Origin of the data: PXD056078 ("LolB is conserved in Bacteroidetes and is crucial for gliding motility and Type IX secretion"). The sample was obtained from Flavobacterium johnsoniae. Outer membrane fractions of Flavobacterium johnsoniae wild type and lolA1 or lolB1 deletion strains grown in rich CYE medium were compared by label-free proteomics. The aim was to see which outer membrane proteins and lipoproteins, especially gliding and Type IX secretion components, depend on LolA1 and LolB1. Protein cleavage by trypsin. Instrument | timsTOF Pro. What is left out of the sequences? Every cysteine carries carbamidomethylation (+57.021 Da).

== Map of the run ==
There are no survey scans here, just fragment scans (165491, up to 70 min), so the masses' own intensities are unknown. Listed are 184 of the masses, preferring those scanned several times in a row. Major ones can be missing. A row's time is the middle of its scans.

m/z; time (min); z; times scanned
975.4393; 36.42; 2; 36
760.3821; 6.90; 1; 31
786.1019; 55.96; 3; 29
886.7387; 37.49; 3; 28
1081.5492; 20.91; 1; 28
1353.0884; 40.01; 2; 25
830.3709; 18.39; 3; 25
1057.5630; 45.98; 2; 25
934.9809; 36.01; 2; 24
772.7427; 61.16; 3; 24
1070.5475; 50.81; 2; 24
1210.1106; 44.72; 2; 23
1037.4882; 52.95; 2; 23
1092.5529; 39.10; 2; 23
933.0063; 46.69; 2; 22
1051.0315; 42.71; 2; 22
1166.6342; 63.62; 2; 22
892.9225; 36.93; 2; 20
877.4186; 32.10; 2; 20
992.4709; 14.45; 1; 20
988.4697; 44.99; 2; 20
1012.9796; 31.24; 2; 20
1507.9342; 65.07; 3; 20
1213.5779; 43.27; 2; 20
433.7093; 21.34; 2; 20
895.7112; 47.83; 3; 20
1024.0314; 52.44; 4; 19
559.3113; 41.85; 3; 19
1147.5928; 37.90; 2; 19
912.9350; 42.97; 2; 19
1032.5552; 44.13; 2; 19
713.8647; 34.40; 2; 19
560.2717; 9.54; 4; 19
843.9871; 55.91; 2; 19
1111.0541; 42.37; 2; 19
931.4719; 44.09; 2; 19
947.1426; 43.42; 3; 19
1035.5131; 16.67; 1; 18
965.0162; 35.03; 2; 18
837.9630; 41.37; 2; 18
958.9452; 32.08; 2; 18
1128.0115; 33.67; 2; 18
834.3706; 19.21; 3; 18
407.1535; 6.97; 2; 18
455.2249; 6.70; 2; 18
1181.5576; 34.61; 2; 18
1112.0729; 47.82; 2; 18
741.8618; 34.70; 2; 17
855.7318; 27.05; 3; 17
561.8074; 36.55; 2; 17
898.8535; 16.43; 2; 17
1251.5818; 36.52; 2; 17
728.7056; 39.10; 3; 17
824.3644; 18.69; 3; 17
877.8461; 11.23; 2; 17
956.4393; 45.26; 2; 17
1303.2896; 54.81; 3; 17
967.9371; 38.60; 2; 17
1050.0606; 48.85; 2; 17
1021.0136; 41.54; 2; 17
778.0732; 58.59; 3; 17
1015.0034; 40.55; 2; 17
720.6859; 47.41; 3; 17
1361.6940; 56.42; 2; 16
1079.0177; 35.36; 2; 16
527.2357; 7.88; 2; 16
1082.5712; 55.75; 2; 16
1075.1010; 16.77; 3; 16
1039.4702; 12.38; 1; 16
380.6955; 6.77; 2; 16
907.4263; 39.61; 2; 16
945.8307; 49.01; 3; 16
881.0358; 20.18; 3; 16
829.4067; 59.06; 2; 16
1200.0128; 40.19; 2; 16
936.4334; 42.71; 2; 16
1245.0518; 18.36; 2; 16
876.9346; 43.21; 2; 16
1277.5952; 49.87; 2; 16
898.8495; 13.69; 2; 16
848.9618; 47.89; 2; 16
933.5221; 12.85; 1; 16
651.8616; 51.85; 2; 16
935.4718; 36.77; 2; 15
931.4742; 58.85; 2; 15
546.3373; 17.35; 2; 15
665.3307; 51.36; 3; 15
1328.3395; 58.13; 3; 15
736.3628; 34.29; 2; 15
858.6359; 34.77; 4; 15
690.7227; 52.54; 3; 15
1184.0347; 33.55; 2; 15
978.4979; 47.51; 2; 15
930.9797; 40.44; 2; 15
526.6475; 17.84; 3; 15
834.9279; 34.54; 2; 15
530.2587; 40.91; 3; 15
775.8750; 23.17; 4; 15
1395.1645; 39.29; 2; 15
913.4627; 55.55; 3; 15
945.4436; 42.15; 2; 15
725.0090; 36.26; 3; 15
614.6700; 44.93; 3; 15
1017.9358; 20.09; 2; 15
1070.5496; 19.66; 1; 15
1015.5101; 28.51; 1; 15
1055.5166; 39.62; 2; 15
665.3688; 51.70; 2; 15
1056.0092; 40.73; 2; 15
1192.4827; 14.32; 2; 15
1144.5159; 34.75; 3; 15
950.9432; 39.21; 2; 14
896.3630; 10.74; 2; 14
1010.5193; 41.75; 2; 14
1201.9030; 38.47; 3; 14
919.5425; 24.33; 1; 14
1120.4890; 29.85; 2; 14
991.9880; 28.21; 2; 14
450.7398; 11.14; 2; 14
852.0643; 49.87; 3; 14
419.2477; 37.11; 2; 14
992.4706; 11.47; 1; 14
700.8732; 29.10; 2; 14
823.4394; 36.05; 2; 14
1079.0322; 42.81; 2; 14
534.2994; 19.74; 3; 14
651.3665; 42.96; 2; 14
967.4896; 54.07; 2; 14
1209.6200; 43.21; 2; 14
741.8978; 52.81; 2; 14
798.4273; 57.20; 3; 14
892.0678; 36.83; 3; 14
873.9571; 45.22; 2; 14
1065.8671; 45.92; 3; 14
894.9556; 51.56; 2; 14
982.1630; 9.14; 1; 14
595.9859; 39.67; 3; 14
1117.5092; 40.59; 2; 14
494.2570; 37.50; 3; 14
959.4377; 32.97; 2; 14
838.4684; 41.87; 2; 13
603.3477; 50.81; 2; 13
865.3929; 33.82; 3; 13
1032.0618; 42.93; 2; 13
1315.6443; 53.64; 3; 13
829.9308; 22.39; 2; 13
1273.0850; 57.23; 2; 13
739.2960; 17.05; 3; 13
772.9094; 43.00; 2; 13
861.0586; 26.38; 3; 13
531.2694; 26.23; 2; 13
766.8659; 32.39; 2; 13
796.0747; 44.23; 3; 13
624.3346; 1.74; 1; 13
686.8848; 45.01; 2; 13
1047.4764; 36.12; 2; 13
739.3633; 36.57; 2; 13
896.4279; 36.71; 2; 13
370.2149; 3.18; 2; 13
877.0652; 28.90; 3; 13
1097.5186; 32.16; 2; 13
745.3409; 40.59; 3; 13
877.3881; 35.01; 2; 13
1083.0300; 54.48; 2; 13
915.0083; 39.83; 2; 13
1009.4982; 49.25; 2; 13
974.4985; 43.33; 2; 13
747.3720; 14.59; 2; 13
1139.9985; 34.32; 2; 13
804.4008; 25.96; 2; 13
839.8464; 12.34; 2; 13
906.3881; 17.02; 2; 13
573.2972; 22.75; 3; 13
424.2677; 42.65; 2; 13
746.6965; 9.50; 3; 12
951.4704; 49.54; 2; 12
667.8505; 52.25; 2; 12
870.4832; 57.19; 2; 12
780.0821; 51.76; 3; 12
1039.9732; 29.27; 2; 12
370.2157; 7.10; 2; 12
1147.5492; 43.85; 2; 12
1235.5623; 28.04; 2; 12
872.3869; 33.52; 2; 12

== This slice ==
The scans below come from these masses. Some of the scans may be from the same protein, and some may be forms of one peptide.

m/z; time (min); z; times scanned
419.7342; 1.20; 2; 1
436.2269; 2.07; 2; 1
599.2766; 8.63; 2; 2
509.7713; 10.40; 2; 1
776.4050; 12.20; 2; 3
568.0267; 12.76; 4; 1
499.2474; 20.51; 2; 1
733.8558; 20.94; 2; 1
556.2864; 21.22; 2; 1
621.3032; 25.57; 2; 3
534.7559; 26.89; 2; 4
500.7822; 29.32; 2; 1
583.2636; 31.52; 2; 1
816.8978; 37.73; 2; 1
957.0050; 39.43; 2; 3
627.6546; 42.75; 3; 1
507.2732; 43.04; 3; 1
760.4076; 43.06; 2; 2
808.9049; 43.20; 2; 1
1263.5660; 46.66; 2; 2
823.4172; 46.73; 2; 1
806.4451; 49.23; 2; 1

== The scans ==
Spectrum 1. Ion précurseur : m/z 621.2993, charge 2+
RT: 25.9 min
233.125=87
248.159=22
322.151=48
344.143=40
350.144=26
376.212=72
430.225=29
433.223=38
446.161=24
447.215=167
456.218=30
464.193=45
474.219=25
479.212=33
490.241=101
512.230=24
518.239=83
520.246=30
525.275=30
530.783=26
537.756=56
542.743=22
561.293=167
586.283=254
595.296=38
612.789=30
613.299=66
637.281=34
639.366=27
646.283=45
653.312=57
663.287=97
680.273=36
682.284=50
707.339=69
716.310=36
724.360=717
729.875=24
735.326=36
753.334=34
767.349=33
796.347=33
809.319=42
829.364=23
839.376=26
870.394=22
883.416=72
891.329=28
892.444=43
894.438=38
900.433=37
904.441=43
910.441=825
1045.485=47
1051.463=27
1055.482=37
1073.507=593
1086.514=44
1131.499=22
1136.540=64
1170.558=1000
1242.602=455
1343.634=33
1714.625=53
Match: APYWYNAQTK
Reliability: confident, 99%
Protein: chitinase (Fjoh_4757, A5FAK7)
Assignments: 248.159 y2; 376.212 y3; 430.225 y4-NH3; 447.215 y7-NH3(2+); 464.193 internal WYN; 490.241 a4; 518.239 b4; 561.293 y5; 612.789 prec-NH3(2+); 663.287 b5-H2O; 707.339 y6-NH3; 724.360 y6; 892.444 y7-H2O; 910.441 y7; 1055.482 y8-H2O; 1073.507 y8; 1170.558 y9

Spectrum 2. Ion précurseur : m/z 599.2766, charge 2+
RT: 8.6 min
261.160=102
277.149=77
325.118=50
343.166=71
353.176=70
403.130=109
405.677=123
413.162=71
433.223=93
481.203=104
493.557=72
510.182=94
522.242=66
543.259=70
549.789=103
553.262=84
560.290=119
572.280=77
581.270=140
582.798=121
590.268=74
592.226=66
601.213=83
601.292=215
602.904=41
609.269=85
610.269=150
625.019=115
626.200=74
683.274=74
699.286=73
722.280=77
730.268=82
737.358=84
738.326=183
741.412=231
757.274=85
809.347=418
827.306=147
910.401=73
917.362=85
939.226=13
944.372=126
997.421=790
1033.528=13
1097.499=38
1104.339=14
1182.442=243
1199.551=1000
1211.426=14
Match: TVSTAESCTGGK
Reliability: confident, 99%
Protein: CinA-like protein (Fjoh_4984, A5F9Y3)
Assignments: 261.160 y3; 522.242 y5; 590.268 prec-H2O(2+); 609.269 y6; 738.326 y7; 809.347 y8; 910.401 y9; 997.421 y10

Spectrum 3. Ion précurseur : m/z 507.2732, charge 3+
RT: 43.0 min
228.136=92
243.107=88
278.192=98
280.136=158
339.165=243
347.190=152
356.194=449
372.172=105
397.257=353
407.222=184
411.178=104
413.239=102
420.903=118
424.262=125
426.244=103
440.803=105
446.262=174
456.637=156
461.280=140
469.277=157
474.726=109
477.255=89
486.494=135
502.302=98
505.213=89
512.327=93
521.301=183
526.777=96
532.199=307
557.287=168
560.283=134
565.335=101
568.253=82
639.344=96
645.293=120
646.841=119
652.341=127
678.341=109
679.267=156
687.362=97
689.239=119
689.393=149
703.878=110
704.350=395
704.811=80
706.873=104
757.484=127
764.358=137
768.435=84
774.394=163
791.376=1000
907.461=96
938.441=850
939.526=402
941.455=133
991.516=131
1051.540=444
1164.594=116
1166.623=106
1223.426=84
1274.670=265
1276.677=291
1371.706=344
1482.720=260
Match: LNQIIFSFCHLK
Reliability: confident, 99%
Protein: chitinase (Fjoh_4757, A5FAK7)
Assignments: 228.136 b2; 243.107 internal NQ; 339.165 b3-NH3; 356.194 b3; 397.257 y3; 411.178 internal CHL; 469.277 b4; 502.302 internal QIIF; 532.199 internal SFCH; 557.287 y4; 565.335 b5-NH3; 646.841 y10(2+); 678.341 b11-H2O(2+); 687.362 b11(2+); 703.878 y11(2+); 704.350 y5; 791.376 y6; 938.441 y7; 1051.540 y8; 1274.670 y10-H2O

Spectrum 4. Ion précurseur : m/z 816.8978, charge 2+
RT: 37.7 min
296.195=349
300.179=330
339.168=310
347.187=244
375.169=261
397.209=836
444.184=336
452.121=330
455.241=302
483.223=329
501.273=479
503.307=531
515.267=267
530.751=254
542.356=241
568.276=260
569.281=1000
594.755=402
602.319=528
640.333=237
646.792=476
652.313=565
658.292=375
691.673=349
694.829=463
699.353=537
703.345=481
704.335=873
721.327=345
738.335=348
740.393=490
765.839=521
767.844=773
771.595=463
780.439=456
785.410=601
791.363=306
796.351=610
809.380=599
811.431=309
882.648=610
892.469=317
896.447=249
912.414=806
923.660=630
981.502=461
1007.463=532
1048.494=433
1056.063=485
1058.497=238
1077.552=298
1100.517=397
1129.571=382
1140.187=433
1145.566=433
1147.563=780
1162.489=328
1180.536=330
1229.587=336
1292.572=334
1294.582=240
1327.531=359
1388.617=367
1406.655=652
Match: INIM(ox)SYDLVNGYSK
Reliability: confident, 99%
Protein: chitinase (Fjoh_4757, A5FAK7)
Assignments: 397.209 y3; 568.276 y5; 646.792 y11(2+); 694.829 y12-NH3(2+); 703.345 y12(2+); 721.327 b6-NH3; 738.335 b6; 780.439 y7; 1048.494 b9-NH3; 1058.497 y9; 1145.566 y10; 1292.572 y11; 1388.617 y12-NH3

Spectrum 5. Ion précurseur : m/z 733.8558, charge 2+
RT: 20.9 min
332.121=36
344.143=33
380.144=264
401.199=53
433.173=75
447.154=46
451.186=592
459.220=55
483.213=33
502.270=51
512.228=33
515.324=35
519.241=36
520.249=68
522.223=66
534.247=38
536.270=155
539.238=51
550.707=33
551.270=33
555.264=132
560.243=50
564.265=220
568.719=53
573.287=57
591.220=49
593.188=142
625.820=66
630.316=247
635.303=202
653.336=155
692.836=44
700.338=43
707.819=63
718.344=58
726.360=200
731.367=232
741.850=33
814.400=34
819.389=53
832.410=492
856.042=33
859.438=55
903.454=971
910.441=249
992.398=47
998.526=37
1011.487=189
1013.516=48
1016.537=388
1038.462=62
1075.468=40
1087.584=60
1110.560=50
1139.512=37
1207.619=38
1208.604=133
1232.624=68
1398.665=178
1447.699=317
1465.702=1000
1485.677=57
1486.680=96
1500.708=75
Match: TDYAIATTGNAGPSK
Reliability: confident, 99%
Protein: CinA-like protein (Fjoh_4984, A5F9Y3)
Assignments: 380.144 b3; 433.173 b4-H2O; 451.186 b4; 536.270 a5; 564.265 b5; 625.820 y13(2+); 630.316 y7; 635.303 b6; 718.344 b7-H2O; 731.367 y8; 814.400 y9-H2O; 819.389 b8-H2O; 832.410 y9; 903.454 y10; 998.526 y11-H2O; 1016.537 y11; 1087.584 y12; 1232.624 y13-H2O

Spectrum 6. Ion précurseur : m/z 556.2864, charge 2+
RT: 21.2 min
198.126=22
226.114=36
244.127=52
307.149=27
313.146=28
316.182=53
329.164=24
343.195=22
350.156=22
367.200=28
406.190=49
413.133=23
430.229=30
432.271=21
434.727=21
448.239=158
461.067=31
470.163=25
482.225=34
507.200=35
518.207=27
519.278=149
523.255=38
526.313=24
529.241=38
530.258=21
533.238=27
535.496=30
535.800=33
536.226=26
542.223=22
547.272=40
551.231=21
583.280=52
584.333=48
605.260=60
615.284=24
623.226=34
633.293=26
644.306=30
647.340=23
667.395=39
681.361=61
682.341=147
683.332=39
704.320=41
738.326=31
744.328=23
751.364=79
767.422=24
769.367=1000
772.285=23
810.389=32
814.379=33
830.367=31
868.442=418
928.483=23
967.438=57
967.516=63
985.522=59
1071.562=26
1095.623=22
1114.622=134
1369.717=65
Match: GSVVSYATEAK
Reliability: confident, 99%
Protein: CinA-like protein (Fjoh_4984, A5F9Y3)
Assignments: 244.127 b3; 343.195 b4; 430.229 b5; 434.727 y8(2+); 448.239 y4; 519.278 y5; 547.272 prec-H2O(2+); 682.341 y6; 751.364 y7-H2O; 769.367 y7; 868.442 y8; 967.516 y9

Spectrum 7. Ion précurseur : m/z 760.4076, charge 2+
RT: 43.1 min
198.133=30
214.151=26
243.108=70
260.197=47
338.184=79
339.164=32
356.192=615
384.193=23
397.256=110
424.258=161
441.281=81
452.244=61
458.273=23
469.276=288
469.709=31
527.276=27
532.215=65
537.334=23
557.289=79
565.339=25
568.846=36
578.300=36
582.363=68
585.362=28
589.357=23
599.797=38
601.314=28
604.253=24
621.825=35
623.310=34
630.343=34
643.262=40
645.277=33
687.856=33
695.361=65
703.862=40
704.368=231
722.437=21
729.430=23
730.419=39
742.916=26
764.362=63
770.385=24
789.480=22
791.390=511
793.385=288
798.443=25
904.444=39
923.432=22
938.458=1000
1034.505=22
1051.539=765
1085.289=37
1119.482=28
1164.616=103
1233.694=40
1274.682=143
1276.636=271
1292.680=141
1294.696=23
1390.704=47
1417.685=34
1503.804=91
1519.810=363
The same neutral mass as scan 3, at another charge and at about the same time. The peaks in common include scan 3's b3, b4, y3, y4, y6, y7, y8 and y11(2+).
Match: LNQIIFSFCHLK
Reliability: confident, 99%
Protein: chitinase (Fjoh_4757, A5FAK7)
Assignments: 243.108 internal NQ; 260.197 y2; 338.184 b3-H2O; 339.164 b3-NH3; 356.192 b3; 397.256 y3; 441.281 a4; 452.244 b4-NH3; 469.276 b4; 557.289 y4; 565.339 b5-NH3; 582.363 b5; 695.361 y11-NH3(2+); 703.862 y11(2+); 704.368 y5; 729.430 b6; 791.390 y6; 798.443 b7-H2O; 938.458 y7; 1034.505 y8-NH3; 1051.539 y8; 1164.616 y9; 1274.682 y10-H2O; 1292.680 y10; 1519.810 prec

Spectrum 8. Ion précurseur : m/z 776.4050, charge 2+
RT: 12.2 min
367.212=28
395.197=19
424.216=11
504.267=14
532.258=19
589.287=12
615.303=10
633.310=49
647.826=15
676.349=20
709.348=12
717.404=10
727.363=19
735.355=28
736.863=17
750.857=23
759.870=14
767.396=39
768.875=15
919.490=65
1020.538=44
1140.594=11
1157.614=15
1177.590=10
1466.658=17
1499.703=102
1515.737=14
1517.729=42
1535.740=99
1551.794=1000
Match: VTGHHTPLYSTNPK
Reliability: fairly confident, 90%
Protein: chitinase (Fjoh_4757, A5FAK7)
Assignments: 395.197 b4; 504.267 a5; 532.258 b5; 615.303 b6-H2O; 633.310 b6; 647.826 y11(2+); 676.349 y12(2+); 709.348 y6; 767.396 prec-H2O(2+); 919.490 y8; 1020.538 y9; 1157.614 y10; 1551.794 prec

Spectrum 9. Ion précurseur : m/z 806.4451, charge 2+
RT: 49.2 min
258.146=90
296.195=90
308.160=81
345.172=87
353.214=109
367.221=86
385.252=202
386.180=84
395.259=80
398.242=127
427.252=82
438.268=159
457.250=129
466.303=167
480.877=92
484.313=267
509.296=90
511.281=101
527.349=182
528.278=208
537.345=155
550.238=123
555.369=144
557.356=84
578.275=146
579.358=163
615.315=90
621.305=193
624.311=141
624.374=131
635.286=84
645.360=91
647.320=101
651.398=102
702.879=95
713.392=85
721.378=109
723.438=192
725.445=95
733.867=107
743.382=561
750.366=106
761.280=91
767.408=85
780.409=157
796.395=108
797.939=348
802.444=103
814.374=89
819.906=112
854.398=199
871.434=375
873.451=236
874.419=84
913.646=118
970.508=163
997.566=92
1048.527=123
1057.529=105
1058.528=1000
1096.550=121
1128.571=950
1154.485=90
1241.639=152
Match: VASLLASVQGASAYFK
Reliability: confident, 99%
Protein: CinA-like protein (Fjoh_4984, A5F9Y3)
Assignments: 258.146 b3; 353.214 b4-H2O; 457.250 y3; 466.303 b5-H2O; 484.313 b5; 528.278 y4; 537.345 b6-H2O; 615.315 y5; 624.374 b7-H2O; 721.378 y14(2+); 723.438 b8-H2O; 743.382 y7; 797.939 prec-NH3(2+); 854.398 y8-NH3; 871.434 y8; 970.508 y9; 997.566 b11; 1057.529 y10; 1128.571 y11; 1241.639 y12

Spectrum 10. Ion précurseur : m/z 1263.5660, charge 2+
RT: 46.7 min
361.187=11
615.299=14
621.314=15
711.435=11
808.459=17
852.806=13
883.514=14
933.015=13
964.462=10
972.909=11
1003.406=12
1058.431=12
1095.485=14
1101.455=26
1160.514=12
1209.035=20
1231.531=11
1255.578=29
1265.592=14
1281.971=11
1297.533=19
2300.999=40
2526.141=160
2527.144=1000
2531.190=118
Match: IIVSLGGWGGCEPCSDAFSTAEGR
Reliability: tentative, 60%
Protein: chitinase (Fjoh_4757, A5FAK7), if the peptide is right
Assignments: 361.187 y3; 808.459 b8-H2O; 883.514 b9; 1297.533 y12; 2526.141 prec

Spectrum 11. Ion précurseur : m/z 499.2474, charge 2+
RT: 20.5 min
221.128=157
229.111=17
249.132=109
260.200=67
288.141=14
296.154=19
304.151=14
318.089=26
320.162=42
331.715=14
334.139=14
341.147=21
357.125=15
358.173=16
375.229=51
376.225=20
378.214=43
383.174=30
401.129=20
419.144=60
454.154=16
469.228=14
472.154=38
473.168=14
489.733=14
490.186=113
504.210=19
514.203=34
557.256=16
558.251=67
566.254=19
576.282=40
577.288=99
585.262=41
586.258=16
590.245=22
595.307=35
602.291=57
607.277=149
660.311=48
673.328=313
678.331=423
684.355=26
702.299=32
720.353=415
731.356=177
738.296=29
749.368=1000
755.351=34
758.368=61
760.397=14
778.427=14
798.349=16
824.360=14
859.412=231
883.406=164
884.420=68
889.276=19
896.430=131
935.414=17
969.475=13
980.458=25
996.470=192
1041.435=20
Match: TFATSDDLK
Reliability: confident, 99%
Protein: chitinase (Fjoh_4757, A5FAK7)
Assignments: 221.128 a2; 260.200 y2; 320.162 b3; 375.229 y3; 419.144 internal TSDD; 577.288 y5; 660.311 y6-H2O; 678.331 y6; 731.356 y7-H2O; 738.296 b7; 749.368 y7; 896.430 y8

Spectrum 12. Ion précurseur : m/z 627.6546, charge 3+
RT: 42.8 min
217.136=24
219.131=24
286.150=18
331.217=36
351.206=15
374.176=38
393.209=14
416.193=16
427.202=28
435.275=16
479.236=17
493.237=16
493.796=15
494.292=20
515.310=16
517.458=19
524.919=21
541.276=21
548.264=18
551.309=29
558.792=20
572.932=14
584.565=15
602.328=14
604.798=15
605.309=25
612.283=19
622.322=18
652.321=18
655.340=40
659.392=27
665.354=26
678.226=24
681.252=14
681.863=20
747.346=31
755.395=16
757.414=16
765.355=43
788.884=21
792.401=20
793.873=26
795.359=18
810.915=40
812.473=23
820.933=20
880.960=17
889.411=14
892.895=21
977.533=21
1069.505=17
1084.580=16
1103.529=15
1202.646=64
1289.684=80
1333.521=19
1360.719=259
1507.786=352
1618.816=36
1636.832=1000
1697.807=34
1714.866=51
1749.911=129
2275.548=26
Match: MIEFASTDVINLTDRR
Reliability: confident, 99%
Protein: Tryptophan 2,3-dioxygenase (BKM63_04830, A0A1J7CCK5)
Assignments: 217.136 a2; 331.217 y2; 374.176 b3; 493.796 y8(2+); 551.309 y9(2+); 1084.580 y9-NH3; 1202.646 y10; 1289.684 y11; 1360.719 y12; 1507.786 y13; 1618.816 y14-H2O; 1636.832 y14; 1749.911 y15

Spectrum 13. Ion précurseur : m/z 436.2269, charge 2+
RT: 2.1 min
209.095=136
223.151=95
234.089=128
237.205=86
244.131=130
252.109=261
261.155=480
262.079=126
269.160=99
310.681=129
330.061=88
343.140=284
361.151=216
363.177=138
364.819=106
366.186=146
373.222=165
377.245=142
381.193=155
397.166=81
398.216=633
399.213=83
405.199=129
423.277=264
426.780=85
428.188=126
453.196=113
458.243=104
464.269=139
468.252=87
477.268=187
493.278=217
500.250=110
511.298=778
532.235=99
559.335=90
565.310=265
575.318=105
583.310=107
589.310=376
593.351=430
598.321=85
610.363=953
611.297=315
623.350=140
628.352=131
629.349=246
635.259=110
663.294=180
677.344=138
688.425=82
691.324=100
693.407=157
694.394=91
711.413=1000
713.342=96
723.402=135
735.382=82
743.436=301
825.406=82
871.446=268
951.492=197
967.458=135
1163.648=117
Match: CTVLHNK
Reliability: confident, 99%
Protein: CinA-like protein (Fjoh_4984, A5F9Y3)
Assignments: 234.089 a2; 244.131 y2-NH3; 252.109 internal HN; 261.155 y2; 343.140 b3-H2O; 361.151 b3; 363.177 b6(2+); 381.193 y3-NH3; 398.216 y3; 511.298 y4; 593.351 y5-NH3; 610.363 y5; 611.297 b5; 693.407 y6-H2O; 694.394 y6-NH3; 711.413 y6; 871.446 prec

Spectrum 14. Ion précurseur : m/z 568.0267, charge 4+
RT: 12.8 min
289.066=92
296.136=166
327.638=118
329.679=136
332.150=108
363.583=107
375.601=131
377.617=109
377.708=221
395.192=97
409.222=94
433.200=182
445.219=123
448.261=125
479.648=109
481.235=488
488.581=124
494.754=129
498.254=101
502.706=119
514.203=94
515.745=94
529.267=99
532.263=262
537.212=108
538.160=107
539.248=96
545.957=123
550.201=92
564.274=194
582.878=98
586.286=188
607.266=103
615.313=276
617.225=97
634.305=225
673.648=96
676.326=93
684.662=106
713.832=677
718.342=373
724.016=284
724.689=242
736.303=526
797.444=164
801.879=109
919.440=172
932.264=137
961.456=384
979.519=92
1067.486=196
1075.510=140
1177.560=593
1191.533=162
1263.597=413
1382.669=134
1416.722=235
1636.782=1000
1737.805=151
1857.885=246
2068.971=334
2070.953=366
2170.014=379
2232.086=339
Against scan 8, the neutral mass is about 717.28 Da heavier. Recurring here: scan 8's b5. Shifted by that mass: that scan's y8 to 1636.782 (y14 here), y9 to 1737.805 (y15 here).
Match: VTGHHTPLYSTNPKEESTDR
Reliability: confident, 99%
Protein: chitinase (Fjoh_4757, A5FAK7)
Assignments: 296.136 internal TGH; 481.235 y8(2+); 494.754 b9-H2O(2+); 532.263 b5; 607.266 y5; 676.326 internal PLYSTN; 713.832 y12(2+); 724.016 y19(3+); 736.303 y6; 961.456 y8; 1075.510 y9; 1263.597 y11; 1636.782 y14; 1737.805 y15; 1857.885 y16-NH3; 2068.971 y18; 2170.014 y19

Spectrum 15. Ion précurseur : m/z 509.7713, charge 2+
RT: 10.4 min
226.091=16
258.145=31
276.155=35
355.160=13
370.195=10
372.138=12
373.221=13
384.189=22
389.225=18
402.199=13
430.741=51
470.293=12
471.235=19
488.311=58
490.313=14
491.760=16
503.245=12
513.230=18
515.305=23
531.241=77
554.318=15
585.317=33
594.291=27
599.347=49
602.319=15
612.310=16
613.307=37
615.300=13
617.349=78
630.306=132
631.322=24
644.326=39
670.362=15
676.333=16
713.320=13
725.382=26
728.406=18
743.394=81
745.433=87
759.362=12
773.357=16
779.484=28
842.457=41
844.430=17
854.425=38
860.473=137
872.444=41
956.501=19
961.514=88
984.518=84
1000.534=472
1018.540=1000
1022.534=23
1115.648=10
Match: GTDKEVLEK
Reliability: confident, 99%
Protein: CinA-like protein (Fjoh_4984, A5F9Y3)
Assignments: 258.145 y2-H2O; 276.155 y2; 373.221 y6(2+); 384.189 b4-H2O; 402.199 b4; 430.741 y7(2+); 470.293 y4-H2O; 488.311 y4; 503.245 a5; 513.230 b5-H2O; 531.241 b5; 599.347 y5-H2O; 602.319 a6; 617.349 y5; 630.306 b6; 725.382 b7-H2O; 743.394 b7; 745.433 y6; 842.457 y7-H2O; 854.425 b8-H2O; 860.473 y7; 872.444 b8; 961.514 y8; 1018.540 prec

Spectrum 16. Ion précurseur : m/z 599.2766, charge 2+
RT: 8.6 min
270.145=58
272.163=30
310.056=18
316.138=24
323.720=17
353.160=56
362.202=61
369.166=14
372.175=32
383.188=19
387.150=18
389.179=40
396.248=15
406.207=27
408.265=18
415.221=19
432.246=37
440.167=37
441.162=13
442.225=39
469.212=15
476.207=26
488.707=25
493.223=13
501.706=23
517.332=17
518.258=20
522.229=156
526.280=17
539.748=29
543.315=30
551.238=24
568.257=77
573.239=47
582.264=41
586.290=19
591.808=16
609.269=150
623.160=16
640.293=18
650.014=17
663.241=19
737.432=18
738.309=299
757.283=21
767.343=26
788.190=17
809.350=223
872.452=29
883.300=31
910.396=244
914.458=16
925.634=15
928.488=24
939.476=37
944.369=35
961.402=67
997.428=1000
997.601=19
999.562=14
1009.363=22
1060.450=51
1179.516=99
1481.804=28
The same precursor as scan 2 and at about the same time. Shared peaks include that scan's y5, y6, y7, y8, y9 and y10.
Match: TVSTAESCTGGK
Reliability: confident, 99%
Protein: CinA-like protein (Fjoh_4984, A5F9Y3)
Assignments: 270.145 b3-H2O; 362.202 y4; 442.225 b5-H2O; 522.229 y5; 539.748 y11-H2O(2+); 609.269 y6; 738.309 y7; 809.350 y8; 910.396 y9; 997.428 y10

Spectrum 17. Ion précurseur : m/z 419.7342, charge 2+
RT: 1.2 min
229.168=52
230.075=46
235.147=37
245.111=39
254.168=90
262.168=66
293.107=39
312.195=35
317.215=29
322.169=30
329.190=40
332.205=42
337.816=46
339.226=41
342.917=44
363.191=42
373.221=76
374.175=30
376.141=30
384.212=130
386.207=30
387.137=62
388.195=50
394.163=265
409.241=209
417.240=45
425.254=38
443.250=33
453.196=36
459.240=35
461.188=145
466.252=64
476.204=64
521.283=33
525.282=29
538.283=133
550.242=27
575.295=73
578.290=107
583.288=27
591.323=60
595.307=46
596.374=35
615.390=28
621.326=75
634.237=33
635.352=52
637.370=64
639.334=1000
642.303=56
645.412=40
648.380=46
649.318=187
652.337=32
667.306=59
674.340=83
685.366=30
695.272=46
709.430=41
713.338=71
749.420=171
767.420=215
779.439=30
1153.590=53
Match: AKTEYVK
Reliability: fairly confident, 90%
Protein: chitinase (Fjoh_4757, A5FAK7)
Assignments: 384.212 y6(2+); 409.241 y3; 538.283 y4; 621.326 y5-H2O; 639.334 y5; 674.340 b6-H2O; 749.420 y6-H2O; 767.420 y6

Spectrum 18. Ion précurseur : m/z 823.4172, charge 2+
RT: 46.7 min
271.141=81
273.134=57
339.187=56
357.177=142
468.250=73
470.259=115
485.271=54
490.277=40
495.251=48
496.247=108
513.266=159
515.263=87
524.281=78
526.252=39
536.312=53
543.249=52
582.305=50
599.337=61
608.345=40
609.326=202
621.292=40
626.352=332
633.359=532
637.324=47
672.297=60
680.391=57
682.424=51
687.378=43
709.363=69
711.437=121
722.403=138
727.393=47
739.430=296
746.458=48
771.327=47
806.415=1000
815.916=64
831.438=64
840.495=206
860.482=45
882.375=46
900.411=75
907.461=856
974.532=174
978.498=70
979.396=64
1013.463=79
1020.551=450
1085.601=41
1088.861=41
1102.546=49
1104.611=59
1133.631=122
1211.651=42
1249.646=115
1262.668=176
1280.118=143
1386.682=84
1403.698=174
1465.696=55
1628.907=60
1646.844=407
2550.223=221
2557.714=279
Match: IENWENNLPEFIK
Reliability: confident, 99%
Protein: CinA-like protein (Fjoh_4984, A5F9Y3)
Assignments: 357.177 b3; 515.263 a4; 536.312 y4; 543.249 b4; 633.359 y5; 672.297 b5; 746.458 y6; 860.482 y7; 882.375 b7-H2O; 974.532 y8; 1013.463 b8; 1386.682 y11-NH3; 1403.698 y11
Probable second peptide in the scan: GVNIELITPSVSNFR, 2+, precursor 823.45. Ions: 271.141 b3; 513.266 b5; 626.352 b6; 709.363 y6; 739.430 b7; 806.415 y7; 907.461 y8; 1020.551 y9; 1133.631 y10; 1262.668 y11

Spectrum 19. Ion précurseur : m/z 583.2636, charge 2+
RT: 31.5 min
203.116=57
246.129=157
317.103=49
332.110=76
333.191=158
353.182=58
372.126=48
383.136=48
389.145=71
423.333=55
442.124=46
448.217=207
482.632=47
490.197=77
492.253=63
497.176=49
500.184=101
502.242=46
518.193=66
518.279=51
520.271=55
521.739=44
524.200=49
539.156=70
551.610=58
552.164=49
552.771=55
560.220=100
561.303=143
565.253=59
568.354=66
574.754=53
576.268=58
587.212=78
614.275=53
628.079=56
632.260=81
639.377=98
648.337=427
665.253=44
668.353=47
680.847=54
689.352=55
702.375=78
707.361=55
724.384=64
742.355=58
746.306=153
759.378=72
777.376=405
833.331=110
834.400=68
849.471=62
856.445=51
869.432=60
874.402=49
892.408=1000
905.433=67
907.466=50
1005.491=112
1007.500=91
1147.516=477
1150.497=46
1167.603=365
Match: CLDESIDWK
Reliability: confident, 99%
Protein: chitinase (Fjoh_4757, A5FAK7)
Assignments: 246.129 a2; 332.110 internal DES; 333.191 y2; 389.145 b3; 448.217 y3; 490.197 a4; 500.184 b4-H2O; 518.193 b4; 561.303 y4; 574.754 prec-NH3(2+); 587.212 b5-H2O; 648.337 y5; 759.378 y6-H2O; 777.376 y6; 833.331 b7; 874.402 y7-H2O; 892.408 y7; 1005.491 y8

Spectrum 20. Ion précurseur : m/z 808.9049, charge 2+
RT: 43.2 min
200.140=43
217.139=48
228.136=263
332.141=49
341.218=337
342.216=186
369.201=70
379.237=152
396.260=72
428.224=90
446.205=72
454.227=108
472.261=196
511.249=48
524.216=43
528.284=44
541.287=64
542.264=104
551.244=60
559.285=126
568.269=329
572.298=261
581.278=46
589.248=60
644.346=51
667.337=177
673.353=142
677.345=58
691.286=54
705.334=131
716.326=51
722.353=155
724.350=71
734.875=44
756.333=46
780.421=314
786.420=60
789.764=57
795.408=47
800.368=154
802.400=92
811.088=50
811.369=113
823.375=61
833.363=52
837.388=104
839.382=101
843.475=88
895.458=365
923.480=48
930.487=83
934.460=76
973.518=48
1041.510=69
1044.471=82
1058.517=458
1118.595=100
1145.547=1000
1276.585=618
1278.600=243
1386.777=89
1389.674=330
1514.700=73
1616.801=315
Against scan 4, the neutral mass is about 15.99 Da lighter. Recurring here: scan 4's y5, y7, y9 and y10. Shifted by that mass: scan 4's b6 to 722.353, y11 to 1276.585.
Match: INIMSYDLVNGYSK
Reliability: confident, 99%
Protein: chitinase (Fjoh_4757, A5FAK7)
Assignments: 200.140 a2; 228.136 b2; 341.218 b3; 446.205 internal NIMS; 454.227 y4; 472.261 b4; 541.287 b5-H2O; 542.264 b5-NH3; 551.244 y5-NH3; 559.285 b5; 568.269 y5; 667.337 y6; 705.334 b6-NH3; 722.353 b6; 780.421 y7; 837.388 b7; 895.458 y8; 1058.517 y9; 1145.547 y10; 1276.585 y11; 1389.674 y12; 1616.801 prec

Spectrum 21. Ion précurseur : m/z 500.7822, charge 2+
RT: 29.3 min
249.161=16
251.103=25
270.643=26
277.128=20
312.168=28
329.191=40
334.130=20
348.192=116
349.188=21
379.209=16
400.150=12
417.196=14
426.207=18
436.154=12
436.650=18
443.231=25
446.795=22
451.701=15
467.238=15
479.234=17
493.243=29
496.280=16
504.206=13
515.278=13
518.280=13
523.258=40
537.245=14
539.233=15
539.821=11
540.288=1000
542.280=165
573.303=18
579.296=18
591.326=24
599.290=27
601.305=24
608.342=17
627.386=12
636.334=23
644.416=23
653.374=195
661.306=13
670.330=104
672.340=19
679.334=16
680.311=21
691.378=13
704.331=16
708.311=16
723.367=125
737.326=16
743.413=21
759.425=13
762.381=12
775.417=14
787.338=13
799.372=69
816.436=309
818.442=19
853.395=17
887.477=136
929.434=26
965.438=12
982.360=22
Match: LAYLPNPGR
Reliability: confident, 99%
Protein: CinA-like protein (Fjoh_4984, A5F9Y3)
Assignments: 270.643 y5(2+); 312.168 y3-NH3; 329.191 y3; 348.192 b3; 426.207 y4-NH3; 443.231 y4; 523.258 y5-NH3; 540.288 y5; 636.334 y6-NH3; 653.374 y6; 816.436 y7; 887.477 y8

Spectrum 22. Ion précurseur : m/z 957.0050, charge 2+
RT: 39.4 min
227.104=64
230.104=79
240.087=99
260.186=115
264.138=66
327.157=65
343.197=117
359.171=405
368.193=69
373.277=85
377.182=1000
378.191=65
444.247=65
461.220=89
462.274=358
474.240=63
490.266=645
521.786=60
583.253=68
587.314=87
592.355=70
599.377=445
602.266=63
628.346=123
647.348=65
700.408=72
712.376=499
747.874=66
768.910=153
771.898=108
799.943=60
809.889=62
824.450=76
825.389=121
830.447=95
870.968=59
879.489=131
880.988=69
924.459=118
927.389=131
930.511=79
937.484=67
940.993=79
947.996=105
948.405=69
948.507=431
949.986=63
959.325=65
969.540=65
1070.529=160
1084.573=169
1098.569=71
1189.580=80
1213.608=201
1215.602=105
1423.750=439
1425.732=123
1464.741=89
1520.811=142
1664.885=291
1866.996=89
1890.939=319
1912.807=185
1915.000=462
Match: FTQLPIEDQQNPELIK
Reliability: confident, 99%
Protein: Tryptophan 2,3-dioxygenase (BKM63_04830, A0A1J7CCK5)
Assignments: 227.104 internal PE; 343.197 internal TQL; 359.171 b3-H2O; 373.277 y3; 377.182 b3; 462.274 a4; 490.266 b4; 587.314 b5; 599.377 y5; 700.408 b6; 712.376 y12(2+); 768.910 y13(2+); 824.450 y7-NH3; 947.996 prec-H2O(2+); 948.507 prec-NH3(2+); 969.540 y8; 1084.573 y9; 1213.608 y10; 1423.750 y12; 1664.885 y14

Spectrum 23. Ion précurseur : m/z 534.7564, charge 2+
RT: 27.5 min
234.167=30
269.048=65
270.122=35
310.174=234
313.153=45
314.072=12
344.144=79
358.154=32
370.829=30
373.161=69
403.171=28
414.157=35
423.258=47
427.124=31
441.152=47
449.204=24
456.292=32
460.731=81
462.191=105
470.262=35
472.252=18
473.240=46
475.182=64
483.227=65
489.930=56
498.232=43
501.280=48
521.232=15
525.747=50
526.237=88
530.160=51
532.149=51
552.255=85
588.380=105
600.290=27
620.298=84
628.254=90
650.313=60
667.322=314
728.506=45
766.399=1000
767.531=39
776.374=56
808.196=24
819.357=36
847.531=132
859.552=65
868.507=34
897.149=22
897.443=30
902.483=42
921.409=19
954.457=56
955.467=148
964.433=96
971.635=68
Match: NGMVDEIYK
Reliability: confident, 99%
Protein: chitinase (Fjoh_4757, A5FAK7)
Assignments: 310.174 y2; 344.144 internal VDE; 423.258 y3; 475.182 internal MVDE; 525.747 prec-H2O(2+); 526.237 prec-NH3(2+); 650.313 y5-NH3; 667.322 y5; 766.399 y6; 897.443 y7; 954.457 y8

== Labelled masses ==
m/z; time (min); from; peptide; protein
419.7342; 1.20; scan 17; AKTEYVK; chitinase (A5FAK7)
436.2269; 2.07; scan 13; CTVLHNK; Fjoh_4984
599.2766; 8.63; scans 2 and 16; TVSTAESCTGGK; Fjoh_4984
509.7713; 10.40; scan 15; GTDKEVLEK; Fjoh_4984
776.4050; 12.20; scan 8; VTGHHTPLYSTNPK; chitinase (A5FAK7)
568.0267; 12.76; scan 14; VTGHHTPLYSTNPKEESTDR; chitinase (A5FAK7)
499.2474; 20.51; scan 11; TFATSDDLK; chitinase (A5FAK7)
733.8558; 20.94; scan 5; TDYAIATTGNAGPSK; Fjoh_4984
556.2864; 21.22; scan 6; GSVVSYATEAK; Fjoh_4984
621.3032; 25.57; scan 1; APYWYNAQTK; chitinase (A5FAK7)
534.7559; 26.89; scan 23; NGMVDEIYK; chitinase (A5FAK7)
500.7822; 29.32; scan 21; LAYLPNPGR; Fjoh_4984
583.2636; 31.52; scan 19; CLDESIDWK; chitinase (A5FAK7)
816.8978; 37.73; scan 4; INIM(ox)SYDLVNGYSK; chitinase (A5FAK7)
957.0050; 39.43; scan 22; FTQLPIEDQQNPELIK; Tryptophan 2,3-dioxygenase (A0A1J7CCK5)
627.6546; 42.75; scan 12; MIEFASTDVINLTDRR; Tryptophan 2,3-dioxygenase (A0A1J7CCK5)
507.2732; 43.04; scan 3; LNQIIFSFCHLK; chitinase (A5FAK7)
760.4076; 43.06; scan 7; LNQIIFSFCHLK; chitinase (A5FAK7)
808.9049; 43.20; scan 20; INIMSYDLVNGYSK; chitinase (A5FAK7)
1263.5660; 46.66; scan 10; IIVSLGGWGGCEPCSDAFSTAEGR (uncertain); chitinase (A5FAK7), if the peptide is right
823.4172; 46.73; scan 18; IENWENNLPEFIK; Fjoh_4984
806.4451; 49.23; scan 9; VASLLASVQGASAYFK; Fjoh_4984

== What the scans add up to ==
- Scans 1, 3, 4, 7, 8, 11, 14, 17, 19, 20 and 23: 9 peptides of chitinase (Fjoh_4757, A5FAK7). These scans cover residues 48-59, 183-191, 200-233, 304-322, 326-332 and 351-359 of its 364 residues. Scan 10 may belong here too.
- Scans 2, 5, 6, 9, 13, 15, 16, 18 and 21: 8 peptides of CinA-like protein (Fjoh_4984, A5F9Y3). These scans cover residues 125-131, 197-218, 227-235, 275-313 and 348-362 of its 417 residues.
- Scans 12 and 22: 2 peptides of Tryptophan 2,3-dioxygenase (BKM63_04830, A0A1J7CCK5). These scans cover residues 147-162 and 225-240 of its 313 residues.